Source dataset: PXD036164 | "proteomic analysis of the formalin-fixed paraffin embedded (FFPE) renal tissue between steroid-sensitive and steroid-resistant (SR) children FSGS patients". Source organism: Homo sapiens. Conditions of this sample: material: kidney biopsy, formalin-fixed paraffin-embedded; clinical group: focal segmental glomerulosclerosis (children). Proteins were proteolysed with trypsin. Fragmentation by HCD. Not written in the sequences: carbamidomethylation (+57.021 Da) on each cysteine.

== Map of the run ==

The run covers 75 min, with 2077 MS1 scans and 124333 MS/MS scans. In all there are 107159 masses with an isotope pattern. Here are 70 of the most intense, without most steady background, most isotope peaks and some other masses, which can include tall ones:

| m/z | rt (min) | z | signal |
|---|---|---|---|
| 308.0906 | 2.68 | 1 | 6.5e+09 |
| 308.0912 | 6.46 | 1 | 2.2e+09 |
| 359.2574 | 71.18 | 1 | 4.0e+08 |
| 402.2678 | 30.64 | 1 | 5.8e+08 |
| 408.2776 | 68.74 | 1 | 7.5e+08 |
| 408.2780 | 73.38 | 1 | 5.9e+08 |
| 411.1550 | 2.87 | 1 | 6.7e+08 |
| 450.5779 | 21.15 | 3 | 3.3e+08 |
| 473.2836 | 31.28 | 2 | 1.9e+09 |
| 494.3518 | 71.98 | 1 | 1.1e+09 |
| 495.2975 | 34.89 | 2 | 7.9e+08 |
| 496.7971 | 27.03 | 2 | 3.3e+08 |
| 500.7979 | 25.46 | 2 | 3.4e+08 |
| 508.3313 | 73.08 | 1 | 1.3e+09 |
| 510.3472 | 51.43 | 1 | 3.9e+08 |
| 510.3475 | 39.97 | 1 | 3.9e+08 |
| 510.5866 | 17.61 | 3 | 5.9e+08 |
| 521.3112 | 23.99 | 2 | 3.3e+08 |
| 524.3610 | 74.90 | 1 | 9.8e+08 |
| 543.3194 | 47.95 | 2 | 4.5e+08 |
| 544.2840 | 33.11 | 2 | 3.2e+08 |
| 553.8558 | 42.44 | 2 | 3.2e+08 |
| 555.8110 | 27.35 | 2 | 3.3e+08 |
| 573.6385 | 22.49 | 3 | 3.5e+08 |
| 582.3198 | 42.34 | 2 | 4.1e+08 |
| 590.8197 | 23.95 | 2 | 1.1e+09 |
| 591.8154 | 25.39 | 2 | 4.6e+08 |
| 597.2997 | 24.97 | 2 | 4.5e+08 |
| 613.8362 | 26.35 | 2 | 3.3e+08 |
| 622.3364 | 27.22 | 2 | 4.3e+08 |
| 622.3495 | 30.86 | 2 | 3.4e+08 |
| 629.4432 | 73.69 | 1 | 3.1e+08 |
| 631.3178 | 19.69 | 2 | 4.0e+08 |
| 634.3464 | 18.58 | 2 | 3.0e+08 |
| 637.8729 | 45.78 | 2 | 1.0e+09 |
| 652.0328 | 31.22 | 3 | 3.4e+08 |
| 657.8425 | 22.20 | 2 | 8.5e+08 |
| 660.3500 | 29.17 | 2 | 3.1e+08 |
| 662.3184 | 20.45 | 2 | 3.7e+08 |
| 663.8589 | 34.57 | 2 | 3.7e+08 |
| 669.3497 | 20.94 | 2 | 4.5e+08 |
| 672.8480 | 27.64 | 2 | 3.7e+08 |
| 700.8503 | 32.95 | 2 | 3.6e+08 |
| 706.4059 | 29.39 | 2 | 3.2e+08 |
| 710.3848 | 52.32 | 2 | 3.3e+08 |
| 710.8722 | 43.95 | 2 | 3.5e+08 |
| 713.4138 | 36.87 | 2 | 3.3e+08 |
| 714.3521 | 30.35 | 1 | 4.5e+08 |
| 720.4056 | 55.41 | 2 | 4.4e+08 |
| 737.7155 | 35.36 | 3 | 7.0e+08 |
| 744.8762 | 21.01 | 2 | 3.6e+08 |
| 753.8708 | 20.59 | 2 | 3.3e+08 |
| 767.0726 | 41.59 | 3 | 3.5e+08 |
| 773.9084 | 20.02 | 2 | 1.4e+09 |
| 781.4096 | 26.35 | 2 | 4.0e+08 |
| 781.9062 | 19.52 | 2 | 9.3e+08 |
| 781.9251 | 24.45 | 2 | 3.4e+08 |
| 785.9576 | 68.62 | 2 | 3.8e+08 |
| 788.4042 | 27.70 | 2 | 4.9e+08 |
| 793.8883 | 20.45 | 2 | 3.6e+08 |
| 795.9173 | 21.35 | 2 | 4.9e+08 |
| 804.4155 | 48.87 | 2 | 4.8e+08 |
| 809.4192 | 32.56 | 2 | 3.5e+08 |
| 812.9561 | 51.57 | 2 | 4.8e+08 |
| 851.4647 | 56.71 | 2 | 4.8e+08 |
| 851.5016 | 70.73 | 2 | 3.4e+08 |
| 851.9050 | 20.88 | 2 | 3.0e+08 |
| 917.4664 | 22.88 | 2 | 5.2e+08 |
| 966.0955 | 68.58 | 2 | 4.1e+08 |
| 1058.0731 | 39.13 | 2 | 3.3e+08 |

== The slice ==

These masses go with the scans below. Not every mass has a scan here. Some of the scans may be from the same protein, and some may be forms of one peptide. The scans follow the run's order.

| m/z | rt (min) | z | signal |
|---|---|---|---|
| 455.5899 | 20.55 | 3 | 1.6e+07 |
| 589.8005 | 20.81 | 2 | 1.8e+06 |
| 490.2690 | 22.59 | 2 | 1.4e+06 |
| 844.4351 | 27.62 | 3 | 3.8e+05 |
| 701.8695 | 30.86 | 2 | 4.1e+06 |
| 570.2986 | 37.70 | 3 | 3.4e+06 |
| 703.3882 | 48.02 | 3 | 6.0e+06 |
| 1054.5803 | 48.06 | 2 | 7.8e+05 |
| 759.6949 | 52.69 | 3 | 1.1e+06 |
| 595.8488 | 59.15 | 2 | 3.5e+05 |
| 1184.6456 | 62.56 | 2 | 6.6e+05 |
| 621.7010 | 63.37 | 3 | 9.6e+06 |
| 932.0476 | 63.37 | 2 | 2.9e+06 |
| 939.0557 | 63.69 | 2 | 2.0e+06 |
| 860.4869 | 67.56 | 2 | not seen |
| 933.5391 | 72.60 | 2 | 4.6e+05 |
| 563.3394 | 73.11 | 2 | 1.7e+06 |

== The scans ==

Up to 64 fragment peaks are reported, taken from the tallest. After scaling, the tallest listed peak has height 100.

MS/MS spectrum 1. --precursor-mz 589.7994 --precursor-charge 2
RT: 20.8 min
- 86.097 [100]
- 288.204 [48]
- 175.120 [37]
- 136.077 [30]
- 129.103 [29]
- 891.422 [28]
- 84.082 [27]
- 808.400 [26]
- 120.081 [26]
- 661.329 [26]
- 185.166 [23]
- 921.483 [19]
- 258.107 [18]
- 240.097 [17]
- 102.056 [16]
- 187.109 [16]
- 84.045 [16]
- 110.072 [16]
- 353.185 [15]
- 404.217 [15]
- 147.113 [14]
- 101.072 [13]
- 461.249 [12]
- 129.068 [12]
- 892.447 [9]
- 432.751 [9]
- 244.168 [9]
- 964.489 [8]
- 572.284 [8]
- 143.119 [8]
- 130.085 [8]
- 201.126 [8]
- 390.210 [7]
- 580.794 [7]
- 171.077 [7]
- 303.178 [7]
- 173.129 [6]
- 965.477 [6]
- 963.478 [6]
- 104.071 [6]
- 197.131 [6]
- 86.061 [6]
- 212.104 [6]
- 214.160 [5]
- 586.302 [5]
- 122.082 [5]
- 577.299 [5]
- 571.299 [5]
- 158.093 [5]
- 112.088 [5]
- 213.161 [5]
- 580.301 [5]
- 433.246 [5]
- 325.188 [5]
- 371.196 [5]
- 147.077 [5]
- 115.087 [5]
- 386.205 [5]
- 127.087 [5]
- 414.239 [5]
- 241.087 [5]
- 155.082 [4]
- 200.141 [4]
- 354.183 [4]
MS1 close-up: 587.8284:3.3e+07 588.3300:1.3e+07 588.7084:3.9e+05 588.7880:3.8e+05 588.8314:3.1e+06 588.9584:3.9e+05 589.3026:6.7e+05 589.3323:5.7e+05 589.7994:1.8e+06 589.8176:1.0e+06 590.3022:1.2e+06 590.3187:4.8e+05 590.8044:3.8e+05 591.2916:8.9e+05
Peptide matches: {"EQLFAEASGAR": 0.99}
From: von Willebrand factor A domain-containing protein 1 (VWA1, Q6PCB0)
Assigned peaks: 175.120 = y1+, 303.178 = y3+, 390.210 = y4+, 461.249 = y5+, 661.329 = y7+, 808.400 = y8+, 921.483 = y9+, 258.107 = b2+, 371.196 = b3+, 158.093 = y1-NH3+, 572.284 = y6-H2O+, 240.097 = b2-H2O+, 353.185 = b3-H2O+, 102.056 = a1+, 580.794 = parent-H2O++, 129.068 = int. GA, 84.045 = E-H2O immonium, 86.097 = L/I immonium, 101.072 = Q immonium, 112.088 = R-NH3 immonium, 120.081 = F immonium

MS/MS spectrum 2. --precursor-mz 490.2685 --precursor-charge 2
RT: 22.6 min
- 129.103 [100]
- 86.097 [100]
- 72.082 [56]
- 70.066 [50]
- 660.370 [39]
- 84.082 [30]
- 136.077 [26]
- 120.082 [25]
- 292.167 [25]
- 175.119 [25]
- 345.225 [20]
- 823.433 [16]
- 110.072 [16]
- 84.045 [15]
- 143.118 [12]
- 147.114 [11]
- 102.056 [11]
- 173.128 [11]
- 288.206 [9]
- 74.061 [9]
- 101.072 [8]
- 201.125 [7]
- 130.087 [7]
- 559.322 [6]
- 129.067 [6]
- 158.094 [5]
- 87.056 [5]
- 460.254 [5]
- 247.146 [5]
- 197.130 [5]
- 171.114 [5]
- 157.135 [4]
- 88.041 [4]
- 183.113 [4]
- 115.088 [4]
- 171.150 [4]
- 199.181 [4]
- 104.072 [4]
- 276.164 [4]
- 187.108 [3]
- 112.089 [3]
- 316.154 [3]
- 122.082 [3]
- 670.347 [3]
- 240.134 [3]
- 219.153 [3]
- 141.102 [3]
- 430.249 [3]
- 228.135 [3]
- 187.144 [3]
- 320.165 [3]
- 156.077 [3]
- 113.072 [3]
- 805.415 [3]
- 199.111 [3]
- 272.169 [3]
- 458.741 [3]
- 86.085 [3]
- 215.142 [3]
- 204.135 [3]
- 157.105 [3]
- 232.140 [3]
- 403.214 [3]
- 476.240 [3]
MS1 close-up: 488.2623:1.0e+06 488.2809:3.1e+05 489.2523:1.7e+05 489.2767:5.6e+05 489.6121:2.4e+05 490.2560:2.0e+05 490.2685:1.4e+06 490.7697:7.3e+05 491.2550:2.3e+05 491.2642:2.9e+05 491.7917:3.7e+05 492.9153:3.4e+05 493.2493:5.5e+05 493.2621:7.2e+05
Peptide matches: {"TFATVEVGR": 0.60}
From: Deoxynucleotidyltransferase terminal-interacting protein 2 (DNTTIP2, Q5QJE6), if the peptide is right
Assigned peaks: 175.119 = y1+, 232.140 = y2+, 460.254 = y4+, 559.322 = y5+, 660.370 = y6+, 320.165 = b3+, 805.415 = b8+, 158.094 = y1-NH3+, 74.061 = a1+, 292.167 = a3+, 72.082 = V immonium, 84.045 = E-H2O immonium, 102.056 = E immonium, 112.089 = R-NH3 immonium, 120.082 = F immonium

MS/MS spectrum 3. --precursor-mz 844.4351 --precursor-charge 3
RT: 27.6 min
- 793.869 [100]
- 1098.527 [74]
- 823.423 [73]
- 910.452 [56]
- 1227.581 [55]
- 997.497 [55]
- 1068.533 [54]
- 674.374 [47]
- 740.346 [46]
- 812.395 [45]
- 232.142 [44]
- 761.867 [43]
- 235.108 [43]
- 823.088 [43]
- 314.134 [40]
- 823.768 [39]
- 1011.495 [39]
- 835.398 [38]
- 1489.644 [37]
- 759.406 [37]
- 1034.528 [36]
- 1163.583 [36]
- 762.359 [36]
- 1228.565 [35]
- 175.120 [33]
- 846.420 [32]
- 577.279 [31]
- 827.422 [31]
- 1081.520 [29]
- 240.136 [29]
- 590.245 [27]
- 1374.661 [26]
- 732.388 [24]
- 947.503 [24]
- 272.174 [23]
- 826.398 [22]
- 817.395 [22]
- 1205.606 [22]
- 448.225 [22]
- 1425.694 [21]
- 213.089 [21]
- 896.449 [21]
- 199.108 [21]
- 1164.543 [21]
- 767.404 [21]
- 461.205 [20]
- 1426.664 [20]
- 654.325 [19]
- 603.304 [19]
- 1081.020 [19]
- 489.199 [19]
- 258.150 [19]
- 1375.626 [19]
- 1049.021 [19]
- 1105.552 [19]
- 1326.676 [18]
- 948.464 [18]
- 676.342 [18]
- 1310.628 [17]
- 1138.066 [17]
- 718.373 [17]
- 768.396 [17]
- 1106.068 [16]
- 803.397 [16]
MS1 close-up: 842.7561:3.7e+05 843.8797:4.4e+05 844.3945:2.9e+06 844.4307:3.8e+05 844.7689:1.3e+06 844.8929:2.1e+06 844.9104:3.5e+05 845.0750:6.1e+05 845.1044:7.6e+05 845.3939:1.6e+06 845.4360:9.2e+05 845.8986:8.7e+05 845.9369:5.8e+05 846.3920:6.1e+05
Peptide matches: {"GSILDAM[Oxidation]RPQQLHATEITSSGFR": 0.90}
From: von Willebrand factor A domain-containing protein 1 (VWA1, Q6PCB0)
Assigned peaks: 175.120 = y1+, 654.325 = y6+, 767.404 = y7+, 896.449 = y8+, 997.497 = y9+, 1068.533 = y10+, 1205.606 = y11+, 603.304 = y11++, 1081.020 = y19++, 258.150 = b3+, 1326.676 = b12+, 732.388 = b13++, 1105.552 = b21++, 448.225 = y4-H2O+, 827.422 = y15-H2O++, 240.136 = b3-H2O+, 1081.520 = y19++ 13C
Further peaks fit a co-eluting peptide: TPDFESTGLYSAM[Oxidation]PR, 2+, precursor 844.39. Ions: 199.108 = b2+, 272.174 = y2+, 314.134 = b3+, 461.205 = b4+, 577.279 = y5+, 590.245 = b5+, 740.346 = y6+, 910.452 = y8+, 1011.495 = y9+, 1098.527 = y10+

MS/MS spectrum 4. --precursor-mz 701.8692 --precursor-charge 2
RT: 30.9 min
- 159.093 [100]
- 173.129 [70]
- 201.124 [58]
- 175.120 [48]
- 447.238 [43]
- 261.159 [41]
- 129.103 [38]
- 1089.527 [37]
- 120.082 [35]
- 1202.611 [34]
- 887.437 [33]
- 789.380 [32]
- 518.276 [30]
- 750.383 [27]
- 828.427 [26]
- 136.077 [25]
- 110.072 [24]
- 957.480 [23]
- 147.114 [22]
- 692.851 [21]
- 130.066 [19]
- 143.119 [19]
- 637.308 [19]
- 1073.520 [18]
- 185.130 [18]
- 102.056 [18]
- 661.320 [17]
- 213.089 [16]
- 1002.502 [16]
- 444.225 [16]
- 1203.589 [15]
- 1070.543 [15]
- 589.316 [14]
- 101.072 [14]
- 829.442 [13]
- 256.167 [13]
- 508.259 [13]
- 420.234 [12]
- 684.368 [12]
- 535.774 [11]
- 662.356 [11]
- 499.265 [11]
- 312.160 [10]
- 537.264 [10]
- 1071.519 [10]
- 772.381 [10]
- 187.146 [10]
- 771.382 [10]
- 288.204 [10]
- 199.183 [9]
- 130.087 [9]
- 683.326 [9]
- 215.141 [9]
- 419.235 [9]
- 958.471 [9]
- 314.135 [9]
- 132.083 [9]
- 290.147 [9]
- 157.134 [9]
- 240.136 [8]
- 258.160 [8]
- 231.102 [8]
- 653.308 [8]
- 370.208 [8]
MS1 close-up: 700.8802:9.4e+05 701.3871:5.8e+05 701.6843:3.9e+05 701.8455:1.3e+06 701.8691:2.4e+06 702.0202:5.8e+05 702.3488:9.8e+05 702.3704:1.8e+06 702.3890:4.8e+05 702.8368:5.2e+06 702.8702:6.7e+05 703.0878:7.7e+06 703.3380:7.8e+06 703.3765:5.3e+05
Peptide matches: {"TVLSNVQEELDR": 0.99}
From: Cytoplasmic dynein 1 light intermediate chain 2 (DYNC1LI2, O43237)
Assigned peaks: 175.120 = y1+, 290.147 = y2+, 661.320 = y5+, 789.380 = y6+, 1002.502 = y8+, 1089.527 = y9+, 1202.611 = y10+, 201.124 = b2+, 1071.519 = y9-H2O+, 173.129 = a2+, 101.072 = Q immonium, 102.056 = E immonium

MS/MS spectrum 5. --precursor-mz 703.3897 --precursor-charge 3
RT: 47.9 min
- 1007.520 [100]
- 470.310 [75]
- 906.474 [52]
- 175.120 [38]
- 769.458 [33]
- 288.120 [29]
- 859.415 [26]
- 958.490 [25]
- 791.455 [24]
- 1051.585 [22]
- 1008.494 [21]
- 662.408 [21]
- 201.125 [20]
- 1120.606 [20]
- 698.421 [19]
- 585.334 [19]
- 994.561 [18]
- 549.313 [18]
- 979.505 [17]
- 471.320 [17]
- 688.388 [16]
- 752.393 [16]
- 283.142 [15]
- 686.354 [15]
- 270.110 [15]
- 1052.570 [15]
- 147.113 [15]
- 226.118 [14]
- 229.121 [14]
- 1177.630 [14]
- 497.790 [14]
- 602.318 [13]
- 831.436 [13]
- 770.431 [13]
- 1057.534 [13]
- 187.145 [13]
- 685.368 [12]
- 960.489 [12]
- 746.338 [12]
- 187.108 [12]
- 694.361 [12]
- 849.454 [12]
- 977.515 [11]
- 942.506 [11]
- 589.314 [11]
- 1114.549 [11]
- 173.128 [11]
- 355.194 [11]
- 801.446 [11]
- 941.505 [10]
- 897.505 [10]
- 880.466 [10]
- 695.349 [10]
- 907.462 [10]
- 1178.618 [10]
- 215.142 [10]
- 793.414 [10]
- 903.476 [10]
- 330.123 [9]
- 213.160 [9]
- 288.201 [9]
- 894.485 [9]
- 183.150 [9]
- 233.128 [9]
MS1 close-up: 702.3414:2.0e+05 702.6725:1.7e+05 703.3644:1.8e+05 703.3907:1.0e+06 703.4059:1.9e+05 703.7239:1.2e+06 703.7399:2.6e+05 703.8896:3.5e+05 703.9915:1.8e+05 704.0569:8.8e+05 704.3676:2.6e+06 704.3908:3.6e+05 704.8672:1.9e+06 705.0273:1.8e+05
Peptide matches: {"AVGM[Oxidation]HSFLVVGPQALDPVVR": 0.99}
From: Haloacid dehalogenase-like hydrolase domain-containing protein 3 (HDHD3, Q9BSH5)
Assigned peaks: 175.120 = y1+, 470.310 = y4+, 585.334 = y5+, 698.421 = y6+, 769.458 = y7+, 897.505 = y8+, 994.561 = y9+, 497.790 = y9++, 1051.585 = y10+, 746.338 = b7+, 859.415 = b8+, 958.490 = b9+, 1057.534 = b10+, 1114.549 = b11+, 894.485 = b9-CH4SO+, 283.142 = int. GPQ

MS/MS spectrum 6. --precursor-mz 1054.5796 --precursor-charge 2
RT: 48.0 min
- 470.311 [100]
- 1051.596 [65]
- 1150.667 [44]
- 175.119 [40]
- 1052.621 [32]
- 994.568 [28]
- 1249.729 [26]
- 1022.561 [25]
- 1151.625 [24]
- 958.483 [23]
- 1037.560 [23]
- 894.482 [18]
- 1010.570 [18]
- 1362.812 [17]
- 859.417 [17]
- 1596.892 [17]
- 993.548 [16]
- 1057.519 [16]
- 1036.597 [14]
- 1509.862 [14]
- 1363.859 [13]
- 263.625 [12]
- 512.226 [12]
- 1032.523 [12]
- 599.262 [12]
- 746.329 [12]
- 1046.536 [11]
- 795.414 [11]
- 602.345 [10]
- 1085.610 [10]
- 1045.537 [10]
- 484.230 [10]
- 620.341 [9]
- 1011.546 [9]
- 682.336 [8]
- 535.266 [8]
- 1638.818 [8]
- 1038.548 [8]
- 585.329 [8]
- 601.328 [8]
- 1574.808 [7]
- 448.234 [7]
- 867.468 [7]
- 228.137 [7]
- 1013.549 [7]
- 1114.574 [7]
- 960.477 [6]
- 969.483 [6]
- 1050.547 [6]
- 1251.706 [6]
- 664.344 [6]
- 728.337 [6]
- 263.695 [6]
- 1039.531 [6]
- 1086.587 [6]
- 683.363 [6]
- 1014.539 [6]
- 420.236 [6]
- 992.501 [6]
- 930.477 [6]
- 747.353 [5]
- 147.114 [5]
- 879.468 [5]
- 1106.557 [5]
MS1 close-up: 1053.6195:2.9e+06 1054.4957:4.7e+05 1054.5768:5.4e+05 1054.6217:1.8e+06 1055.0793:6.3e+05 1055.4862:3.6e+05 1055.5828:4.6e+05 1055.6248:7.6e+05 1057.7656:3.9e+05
The same neutral mass as scan 5, in a different charge state and at about the same time. The peaks in common include that scan's b8+, b9+, b11+, y1+, y4+, y5+, y9+ and y10+.
Peptide matches: {"AVGM[Oxidation]HSFLVVGPQALDPVVR": 0.99}
From: Haloacid dehalogenase-like hydrolase domain-containing protein 3 (HDHD3, Q9BSH5)
Assigned peaks: 175.119 = y1+, 470.311 = y4+, 585.329 = y5+, 994.568 = y9+, 1051.596 = y10+, 1150.667 = y11+, 1249.729 = y12+, 1362.812 = y13+, 1509.862 = y14+, 1596.892 = y15+, 228.137 = b3+, 512.226 = b5+, 599.262 = b6+, 746.329 = b7+, 859.417 = b8+, 958.483 = b9+, 1114.574 = b11+, 1638.818 = b16+, 448.234 = b5-CH4SO+, 535.266 = b6-CH4SO+, 682.336 = b7-CH4SO+, 795.414 = b8-CH4SO+, 894.482 = b9-CH4SO+, 993.548 = b10-CH4SO+, 1039.531 = b10-H2O+

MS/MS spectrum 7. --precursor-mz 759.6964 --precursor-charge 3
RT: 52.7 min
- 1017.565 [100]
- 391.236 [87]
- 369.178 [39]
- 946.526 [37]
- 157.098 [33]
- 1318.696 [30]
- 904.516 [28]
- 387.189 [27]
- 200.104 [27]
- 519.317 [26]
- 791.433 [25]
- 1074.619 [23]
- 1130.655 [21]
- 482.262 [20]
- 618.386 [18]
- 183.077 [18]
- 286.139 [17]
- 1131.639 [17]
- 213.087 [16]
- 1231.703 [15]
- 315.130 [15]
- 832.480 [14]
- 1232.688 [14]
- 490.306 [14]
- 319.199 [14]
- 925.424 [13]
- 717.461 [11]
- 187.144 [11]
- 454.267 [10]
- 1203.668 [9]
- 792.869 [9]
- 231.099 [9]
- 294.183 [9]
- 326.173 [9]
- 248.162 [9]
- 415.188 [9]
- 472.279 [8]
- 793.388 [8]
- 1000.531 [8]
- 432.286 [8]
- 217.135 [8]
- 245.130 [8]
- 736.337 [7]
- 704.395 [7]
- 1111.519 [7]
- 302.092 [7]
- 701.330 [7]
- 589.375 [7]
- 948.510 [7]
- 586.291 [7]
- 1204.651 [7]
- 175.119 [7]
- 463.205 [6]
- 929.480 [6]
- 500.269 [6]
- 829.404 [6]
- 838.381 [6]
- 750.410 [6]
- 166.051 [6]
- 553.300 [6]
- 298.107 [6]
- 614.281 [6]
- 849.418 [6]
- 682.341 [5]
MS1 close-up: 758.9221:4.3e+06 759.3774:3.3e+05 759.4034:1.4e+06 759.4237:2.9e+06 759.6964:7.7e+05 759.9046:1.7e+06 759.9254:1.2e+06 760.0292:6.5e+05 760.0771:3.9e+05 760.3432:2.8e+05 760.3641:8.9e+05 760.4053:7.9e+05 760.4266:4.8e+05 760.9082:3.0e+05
Peptide matches: {"GDLM[Oxidation]FLLDSSASVSHYEFSR": 0.90}
From: von Willebrand factor A domain-containing protein 1 (VWA1, Q6PCB0)
Assigned peaks: 175.119 = y1+, 701.330 = y5+, 838.381 = y6+, 925.424 = y7+, 463.205 = y7++, 1111.519 = y9+, 736.337 = y13++, 792.869 = y14++, 849.418 = y15++, 286.139 = b3+, 369.178 = b4-CH4SO+
Further peaks fit a co-eluting peptide: AQDEGLLSDVVPFK, 2+, precursor 759.40. Ions: 200.104 = b2+, 294.183 = y2+, 315.130 = b3+, 391.236 = y3+, 490.306 = y4+, 589.375 = y5+, 614.281 = b6+, 704.395 = y6+, 791.433 = y7+, 904.516 = y8+, 1074.619 = y10+, 1203.668 = y11+, 1318.696 = y12+

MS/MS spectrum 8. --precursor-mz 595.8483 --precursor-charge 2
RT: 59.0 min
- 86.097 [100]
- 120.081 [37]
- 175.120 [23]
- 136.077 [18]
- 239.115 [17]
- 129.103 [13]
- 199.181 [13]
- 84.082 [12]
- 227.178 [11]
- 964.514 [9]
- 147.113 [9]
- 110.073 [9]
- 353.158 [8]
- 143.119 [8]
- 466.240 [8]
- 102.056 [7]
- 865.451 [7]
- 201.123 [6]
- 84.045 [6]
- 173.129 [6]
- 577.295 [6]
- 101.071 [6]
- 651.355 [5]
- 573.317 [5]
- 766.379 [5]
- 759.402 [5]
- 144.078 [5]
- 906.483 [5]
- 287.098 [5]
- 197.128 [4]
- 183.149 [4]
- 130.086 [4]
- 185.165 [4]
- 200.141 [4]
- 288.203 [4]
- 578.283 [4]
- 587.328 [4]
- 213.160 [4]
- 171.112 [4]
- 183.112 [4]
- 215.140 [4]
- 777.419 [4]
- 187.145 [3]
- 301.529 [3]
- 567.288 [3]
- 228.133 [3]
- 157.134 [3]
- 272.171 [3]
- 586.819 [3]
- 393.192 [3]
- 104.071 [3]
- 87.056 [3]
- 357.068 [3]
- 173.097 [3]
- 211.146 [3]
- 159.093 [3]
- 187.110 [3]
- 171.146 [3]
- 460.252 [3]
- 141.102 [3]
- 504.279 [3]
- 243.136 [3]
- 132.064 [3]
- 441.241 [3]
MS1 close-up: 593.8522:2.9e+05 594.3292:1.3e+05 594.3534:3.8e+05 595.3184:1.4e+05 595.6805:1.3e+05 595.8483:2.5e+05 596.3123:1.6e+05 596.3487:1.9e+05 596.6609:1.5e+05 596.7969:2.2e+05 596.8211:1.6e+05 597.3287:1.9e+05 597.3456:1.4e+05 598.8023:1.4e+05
Peptide matches: {"ILVVDFLTDR": 0.99}
From: DNA repair endonuclease XPF (ERCC4, Q92889)
Assigned peaks: 175.120 = y1+, 504.279 = y4+, 651.355 = y5+, 766.379 = y6+, 865.451 = y7+, 964.514 = y8+, 227.178 = b2+, 199.181 = a2+, 587.328 = parent-NH3++, 185.165 = int. LV-CO, 187.145 = int. LT-CO, 197.128 = int. LT-H2O, 213.160 = int. LV, 215.140 = int. LT, 86.097 = L/I immonium, 120.081 = F immonium

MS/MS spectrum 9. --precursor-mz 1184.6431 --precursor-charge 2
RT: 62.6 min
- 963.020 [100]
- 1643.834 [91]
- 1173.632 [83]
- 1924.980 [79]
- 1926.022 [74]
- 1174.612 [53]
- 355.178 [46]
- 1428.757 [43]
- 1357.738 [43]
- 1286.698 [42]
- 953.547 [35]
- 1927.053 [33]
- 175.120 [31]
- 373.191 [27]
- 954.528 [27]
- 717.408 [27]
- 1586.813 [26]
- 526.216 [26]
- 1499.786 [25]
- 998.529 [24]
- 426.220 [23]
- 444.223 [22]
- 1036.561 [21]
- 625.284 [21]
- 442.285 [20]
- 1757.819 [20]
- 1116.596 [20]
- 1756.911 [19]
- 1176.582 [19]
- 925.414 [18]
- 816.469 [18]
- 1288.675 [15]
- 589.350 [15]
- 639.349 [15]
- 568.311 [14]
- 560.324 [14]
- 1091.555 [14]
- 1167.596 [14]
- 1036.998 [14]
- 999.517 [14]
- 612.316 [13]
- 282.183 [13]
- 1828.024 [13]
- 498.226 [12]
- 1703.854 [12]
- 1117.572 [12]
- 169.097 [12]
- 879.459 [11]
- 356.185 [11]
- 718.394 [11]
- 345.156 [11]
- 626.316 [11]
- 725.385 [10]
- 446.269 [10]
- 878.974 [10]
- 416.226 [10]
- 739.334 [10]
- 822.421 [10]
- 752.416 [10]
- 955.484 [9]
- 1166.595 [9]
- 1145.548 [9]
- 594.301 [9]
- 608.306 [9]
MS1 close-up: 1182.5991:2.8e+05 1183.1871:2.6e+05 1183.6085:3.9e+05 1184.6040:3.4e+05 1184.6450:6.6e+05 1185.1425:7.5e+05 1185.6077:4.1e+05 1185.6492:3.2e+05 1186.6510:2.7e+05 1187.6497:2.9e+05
Peptide matches: {"VSWAPALGSAAALGYHVQFGPLR": 0.99}
From: von Willebrand factor A domain-containing protein 1 (VWA1, Q6PCB0)
Assigned peaks: 175.120 = y1+, 442.285 = y4+, 589.350 = y5+, 717.408 = y6+, 816.469 = y7+, 953.547 = y8+, 1116.596 = y9+, 1173.632 = y10+, 1286.698 = y11+, 1357.738 = y12+, 1428.757 = y13+, 1499.786 = y14+, 1586.813 = y15+, 1643.834 = y16+, 822.421 = y16++, 878.974 = y17++, 963.020 = y19++, 998.529 = y20++, 373.191 = b3+, 444.223 = b4+, 612.316 = b6+, 725.385 = b7+, 954.528 = y19-NH3++, 169.097 = b2-H2O+, 355.178 = b3-H2O+, 426.220 = b4-H2O+, 594.301 = b6-H2O+, 955.484 = b19-NH3++, 416.226 = a4+, 345.156 = int. SWA

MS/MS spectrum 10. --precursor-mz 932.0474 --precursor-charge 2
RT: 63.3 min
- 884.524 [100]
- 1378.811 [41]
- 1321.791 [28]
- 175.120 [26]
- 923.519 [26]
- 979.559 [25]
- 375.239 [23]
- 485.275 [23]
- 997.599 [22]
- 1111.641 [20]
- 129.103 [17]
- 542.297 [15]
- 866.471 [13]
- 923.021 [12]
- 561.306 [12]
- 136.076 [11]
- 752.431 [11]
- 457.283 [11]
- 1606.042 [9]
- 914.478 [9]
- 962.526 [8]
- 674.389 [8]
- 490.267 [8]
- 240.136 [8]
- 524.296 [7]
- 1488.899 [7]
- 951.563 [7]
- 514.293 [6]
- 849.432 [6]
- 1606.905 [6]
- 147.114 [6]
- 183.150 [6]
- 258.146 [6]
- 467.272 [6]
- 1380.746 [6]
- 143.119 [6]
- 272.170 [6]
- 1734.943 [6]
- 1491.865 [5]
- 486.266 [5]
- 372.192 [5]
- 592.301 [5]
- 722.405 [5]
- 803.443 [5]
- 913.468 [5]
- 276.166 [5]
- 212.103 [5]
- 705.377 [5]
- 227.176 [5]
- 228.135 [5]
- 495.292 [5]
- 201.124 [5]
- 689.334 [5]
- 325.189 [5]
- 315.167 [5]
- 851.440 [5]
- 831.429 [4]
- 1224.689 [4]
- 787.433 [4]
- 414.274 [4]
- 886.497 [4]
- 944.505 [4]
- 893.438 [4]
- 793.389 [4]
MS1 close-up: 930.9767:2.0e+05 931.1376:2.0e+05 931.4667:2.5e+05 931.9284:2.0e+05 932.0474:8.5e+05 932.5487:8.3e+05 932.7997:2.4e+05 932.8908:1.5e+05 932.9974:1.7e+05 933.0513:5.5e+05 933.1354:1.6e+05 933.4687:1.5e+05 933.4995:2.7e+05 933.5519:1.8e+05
Peptide matches: {"KEGGLGPLNIPLLADVTR": 0.99}
From: Peroxiredoxin-2 (PRDX2, P32119)
Assigned peaks: 175.120 = y1+, 276.166 = y2+, 375.239 = y3+, 490.267 = y4+, 561.306 = y5+, 674.389 = y6+, 884.524 = y8+, 997.599 = y9+, 1111.641 = y10+, 1321.791 = y12+, 1378.811 = y13+, 1491.865 = y14+, 1734.943 = y17+, 258.146 = b2+, 315.167 = b3+, 372.192 = b4+, 485.275 = b5+, 542.297 = b6+, 752.431 = b8+, 866.471 = b9+, 979.559 = b10+, 240.136 = b2-H2O+, 467.272 = b5-H2O+, 849.432 = b9-NH3+, 962.526 = b10-NH3+, 951.563 = a10+, 923.021 = parent-H2O++, 923.519 = parent-NH3++, 201.124 = int. VT, 227.176 = int. LL, 228.135 = int. LN, 325.189 = int. PLN

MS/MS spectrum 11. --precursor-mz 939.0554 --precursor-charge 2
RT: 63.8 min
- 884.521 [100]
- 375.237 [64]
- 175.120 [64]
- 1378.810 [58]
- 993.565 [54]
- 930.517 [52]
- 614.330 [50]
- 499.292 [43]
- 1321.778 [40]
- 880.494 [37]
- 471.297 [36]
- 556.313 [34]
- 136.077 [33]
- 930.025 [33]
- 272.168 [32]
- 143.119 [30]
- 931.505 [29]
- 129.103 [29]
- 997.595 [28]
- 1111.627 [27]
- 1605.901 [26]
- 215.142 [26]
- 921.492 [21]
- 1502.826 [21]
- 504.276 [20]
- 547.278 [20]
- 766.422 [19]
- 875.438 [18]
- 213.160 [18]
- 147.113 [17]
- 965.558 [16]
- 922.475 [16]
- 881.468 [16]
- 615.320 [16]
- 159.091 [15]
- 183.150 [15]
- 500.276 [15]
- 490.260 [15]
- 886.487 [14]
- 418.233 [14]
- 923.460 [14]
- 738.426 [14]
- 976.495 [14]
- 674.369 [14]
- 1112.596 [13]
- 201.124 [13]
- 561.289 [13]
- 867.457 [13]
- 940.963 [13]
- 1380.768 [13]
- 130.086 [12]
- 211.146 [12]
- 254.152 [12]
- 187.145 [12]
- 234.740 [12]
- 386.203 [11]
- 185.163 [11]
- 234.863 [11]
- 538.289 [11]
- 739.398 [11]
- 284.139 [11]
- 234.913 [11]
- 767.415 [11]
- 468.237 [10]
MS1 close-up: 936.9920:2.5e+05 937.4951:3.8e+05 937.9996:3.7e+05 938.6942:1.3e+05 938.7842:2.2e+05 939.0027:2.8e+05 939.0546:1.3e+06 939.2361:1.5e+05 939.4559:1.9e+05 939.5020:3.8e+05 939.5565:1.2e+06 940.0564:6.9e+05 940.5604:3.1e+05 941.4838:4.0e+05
Against scan 10, this peptide measures about 14.02 Da heavier. Shared peaks include that scan's y1+, y3+, y4+, y8+, y9+, y10+, y12+ and y13+. Moved by the same mass: that scan's b4+ to 386.203, b5+ to 499.292, b6+ to 556.313, b9+ to 880.494, b10+ to 993.565.
Peptide matches: {"K[Methyl]EGGLGPLNIPLLADVTR": 0.70, "KE[Methyl]GGLGPLNIPLLADVTR": 0.20}
Localization is not certain.
From: Peroxiredoxin-2 (PRDX2, P32119)
Assigned peaks for the first candidate: 175.120 = y1+, 375.237 = y3+, 490.260 = y4+, 561.289 = y5+, 884.521 = y8+, 997.595 = y9+, 1111.627 = y10+, 1321.778 = y12+, 1378.810 = y13+, 1605.901 = y16+, 386.203 = b4+, 499.292 = b5+, 556.313 = b6+, 880.494 = b9+, 993.565 = b10+, 254.152 = b2-H2O+, 538.289 = b6-H2O+, 930.025 = parent-H2O++, 930.517 = parent-NH3++, 183.150 = int. PL-CO, 201.124 = int. VT, 211.146 = int. PL

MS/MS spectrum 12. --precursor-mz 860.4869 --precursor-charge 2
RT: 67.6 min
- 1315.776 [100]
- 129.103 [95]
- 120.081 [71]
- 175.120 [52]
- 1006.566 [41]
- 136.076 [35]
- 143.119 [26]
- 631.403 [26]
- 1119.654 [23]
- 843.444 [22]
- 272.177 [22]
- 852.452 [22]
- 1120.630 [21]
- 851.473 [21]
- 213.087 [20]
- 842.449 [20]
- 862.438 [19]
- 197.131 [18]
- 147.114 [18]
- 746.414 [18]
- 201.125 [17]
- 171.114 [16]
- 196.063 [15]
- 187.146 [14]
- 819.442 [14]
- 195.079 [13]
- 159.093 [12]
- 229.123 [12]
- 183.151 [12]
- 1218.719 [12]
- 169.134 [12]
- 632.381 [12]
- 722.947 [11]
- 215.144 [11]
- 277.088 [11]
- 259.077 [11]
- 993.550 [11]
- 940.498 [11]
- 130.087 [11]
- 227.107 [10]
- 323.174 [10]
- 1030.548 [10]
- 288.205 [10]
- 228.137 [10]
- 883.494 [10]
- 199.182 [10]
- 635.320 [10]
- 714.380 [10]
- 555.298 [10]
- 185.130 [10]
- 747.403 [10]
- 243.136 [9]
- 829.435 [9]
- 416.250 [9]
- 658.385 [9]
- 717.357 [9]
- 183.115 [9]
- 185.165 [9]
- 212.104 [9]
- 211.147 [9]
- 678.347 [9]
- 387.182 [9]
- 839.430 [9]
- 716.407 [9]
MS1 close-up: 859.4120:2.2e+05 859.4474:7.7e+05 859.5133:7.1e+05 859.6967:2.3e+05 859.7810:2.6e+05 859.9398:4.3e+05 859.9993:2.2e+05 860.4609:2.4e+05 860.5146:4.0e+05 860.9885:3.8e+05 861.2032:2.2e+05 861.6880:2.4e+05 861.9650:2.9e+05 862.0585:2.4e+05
Peptide matches: {"EM[Oxidation]KPVIFLDVFLPR": 0.99}
From: DNA-dependent protein kinase catalytic subunit (PRKDC, P78527)
Assigned peaks: 175.120 = y1+, 272.177 = y2+, 631.403 = y5+, 746.414 = y6+, 1006.566 = y8+, 1119.654 = y9+, 1218.719 = y10+, 1315.776 = y11+, 658.385 = y11++, 277.088 = b2+, 714.380 = b6+, 213.087 = b2-CH4SO+, 259.077 = b2-H2O+, 843.444 = b7-H2O+, 851.473 = parent-H2O++, 120.081 = F immonium

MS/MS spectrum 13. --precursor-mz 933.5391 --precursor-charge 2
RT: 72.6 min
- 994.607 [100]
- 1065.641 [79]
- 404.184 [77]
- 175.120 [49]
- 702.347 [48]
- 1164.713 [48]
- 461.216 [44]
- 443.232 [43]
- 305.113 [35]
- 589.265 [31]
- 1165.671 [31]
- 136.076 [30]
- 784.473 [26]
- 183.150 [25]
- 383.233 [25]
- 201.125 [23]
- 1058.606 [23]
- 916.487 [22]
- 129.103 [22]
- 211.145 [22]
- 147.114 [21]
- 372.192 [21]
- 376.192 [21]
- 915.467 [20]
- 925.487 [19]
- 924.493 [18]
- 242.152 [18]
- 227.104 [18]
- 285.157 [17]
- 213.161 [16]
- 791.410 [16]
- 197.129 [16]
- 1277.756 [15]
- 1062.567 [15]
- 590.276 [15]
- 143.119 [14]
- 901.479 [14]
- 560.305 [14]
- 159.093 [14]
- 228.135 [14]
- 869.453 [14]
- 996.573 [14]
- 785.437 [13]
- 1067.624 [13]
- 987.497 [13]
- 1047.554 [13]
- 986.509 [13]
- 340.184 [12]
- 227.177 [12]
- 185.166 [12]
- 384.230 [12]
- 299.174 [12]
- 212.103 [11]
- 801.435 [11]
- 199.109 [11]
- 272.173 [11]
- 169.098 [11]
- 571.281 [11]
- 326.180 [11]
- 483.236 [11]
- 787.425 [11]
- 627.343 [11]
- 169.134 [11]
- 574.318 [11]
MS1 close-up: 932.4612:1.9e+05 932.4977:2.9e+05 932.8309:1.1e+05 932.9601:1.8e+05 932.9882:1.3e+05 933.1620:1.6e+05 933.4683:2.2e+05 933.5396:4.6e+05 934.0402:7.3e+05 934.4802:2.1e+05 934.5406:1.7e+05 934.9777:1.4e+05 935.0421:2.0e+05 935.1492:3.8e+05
Peptide matches: {"[Formyl]-EFVGQLVAPLPLGTGALR": 0.40}
From: von Willebrand factor A domain-containing protein 1 (VWA1, Q6PCB0), if the peptide is right
Assigned peaks: 175.120 = y1+, 784.473 = y8+, 994.607 = y10+, 1065.641 = y11+, 1164.713 = y12+, 305.113 = b2+, 404.184 = b3+, 589.265 = b5+, 702.347 = b6+, 376.192 = a3+, 242.152 = int. GAL, 285.157 = int. VGQ, 299.174 = int. GQL

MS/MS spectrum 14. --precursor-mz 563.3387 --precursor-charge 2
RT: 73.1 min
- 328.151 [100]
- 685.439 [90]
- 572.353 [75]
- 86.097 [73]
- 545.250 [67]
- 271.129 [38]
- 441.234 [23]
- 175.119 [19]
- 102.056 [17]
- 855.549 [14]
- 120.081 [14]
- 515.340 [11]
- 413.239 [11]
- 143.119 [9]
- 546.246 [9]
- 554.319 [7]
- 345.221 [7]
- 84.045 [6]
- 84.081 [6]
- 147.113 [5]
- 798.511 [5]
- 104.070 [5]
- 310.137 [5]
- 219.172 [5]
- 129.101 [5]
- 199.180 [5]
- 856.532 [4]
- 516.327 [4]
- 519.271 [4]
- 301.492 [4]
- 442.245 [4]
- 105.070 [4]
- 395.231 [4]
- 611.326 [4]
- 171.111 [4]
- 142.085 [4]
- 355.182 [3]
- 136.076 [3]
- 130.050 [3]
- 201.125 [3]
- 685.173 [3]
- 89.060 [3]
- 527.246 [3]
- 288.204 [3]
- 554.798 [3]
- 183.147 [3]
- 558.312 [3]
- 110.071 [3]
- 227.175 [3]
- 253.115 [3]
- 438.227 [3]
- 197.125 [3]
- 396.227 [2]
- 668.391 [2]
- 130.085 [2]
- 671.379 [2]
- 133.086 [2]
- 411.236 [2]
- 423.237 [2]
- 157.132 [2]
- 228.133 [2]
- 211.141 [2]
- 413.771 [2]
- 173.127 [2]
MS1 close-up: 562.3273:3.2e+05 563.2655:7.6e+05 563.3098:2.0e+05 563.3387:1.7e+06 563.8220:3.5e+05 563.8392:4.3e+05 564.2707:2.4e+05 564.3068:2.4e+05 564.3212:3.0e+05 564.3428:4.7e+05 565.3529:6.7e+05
Peptide matches: {"[Formyl]-LEGILGGLGLR": 0.85}
From: Haloacid dehalogenase-like hydrolase domain-containing protein 3 (HDHD3, Q9BSH5)
Assigned peaks: 175.119 = y1+, 288.204 = y2+, 345.221 = y3+, 515.340 = y5+, 572.353 = y6+, 685.439 = y7+, 798.511 = y8+, 855.549 = y9+, 142.085 = b1+, 271.129 = b2+, 328.151 = b3+, 441.234 = b4+, 554.319 = b5+, 253.115 = b2-H2O+, 310.137 = b3-H2O+, 413.239 = a4+, 143.119 = int. GI-CO, 171.111 = int. GI, 199.180 = int. IL-CO, 227.175 = int. IL, 228.133 = int. LGG, 84.045 = E-H2O immonium, 86.097 = L/I immonium, 102.056 = E immonium

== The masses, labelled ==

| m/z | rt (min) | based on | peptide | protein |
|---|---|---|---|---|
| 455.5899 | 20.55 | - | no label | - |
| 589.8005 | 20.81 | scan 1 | EQLFAEASGAR | VWA1 |
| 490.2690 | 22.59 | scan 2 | TFATVEVGR (uncertain) | DNTTIP2, if the peptide is right |
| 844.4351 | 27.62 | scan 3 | GSILDAM[Oxidation]RPQQLHATEITSSGFR | VWA1 |
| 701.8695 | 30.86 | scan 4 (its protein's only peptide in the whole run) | TVLSNVQEELDR | DYNC1LI2 (rests on one peptide) |
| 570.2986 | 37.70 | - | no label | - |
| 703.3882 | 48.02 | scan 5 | AVGM[Oxidation]HSFLVVGPQALDPVVR | HDHD3 |
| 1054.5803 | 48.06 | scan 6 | AVGM[Oxidation]HSFLVVGPQALDPVVR | HDHD3 |
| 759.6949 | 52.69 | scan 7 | GDLM[Oxidation]FLLDSSASVSHYEFSR | VWA1 |
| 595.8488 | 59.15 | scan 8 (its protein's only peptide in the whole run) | ILVVDFLTDR | ERCC4 (rests on one peptide) |
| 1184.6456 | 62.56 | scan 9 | VSWAPALGSAAALGYHVQFGPLR | VWA1 |
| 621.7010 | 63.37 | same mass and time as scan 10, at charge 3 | KEGGLGPLNIPLLADVTR | PRDX2 |
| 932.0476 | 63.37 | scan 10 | KEGGLGPLNIPLLADVTR | PRDX2 |
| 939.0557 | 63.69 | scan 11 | K[Methyl]EGGLGPLNIPLLADVTR (site uncertain) | PRDX2 |
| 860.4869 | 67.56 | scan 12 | EM[Oxidation]KPVIFLDVFLPR | PRKDC |
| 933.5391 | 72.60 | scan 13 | [Formyl]-EFVGQLVAPLPLGTGALR (only a guess) | VWA1, if the peptide is right |
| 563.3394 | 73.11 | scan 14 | [Formyl]-LEGILGGLGLR | HDHD3 |

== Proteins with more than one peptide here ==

- Scans 1, 3, 7 and 9: 4 peptides of von Willebrand factor A domain-containing protein 1 (VWA1, Q6PCB0). These scans cover residues 33-52, 122-132, 207-229 and 350-372 of its 445 residues. Scan 13 may belong here too.
- Scans 5, 6 and 14: 2 peptides of Haloacid dehalogenase-like hydrolase domain-containing protein 3 (HDHD3, Q9BSH5). These scans cover residues 141-151 and 203-222 of its 251 residues.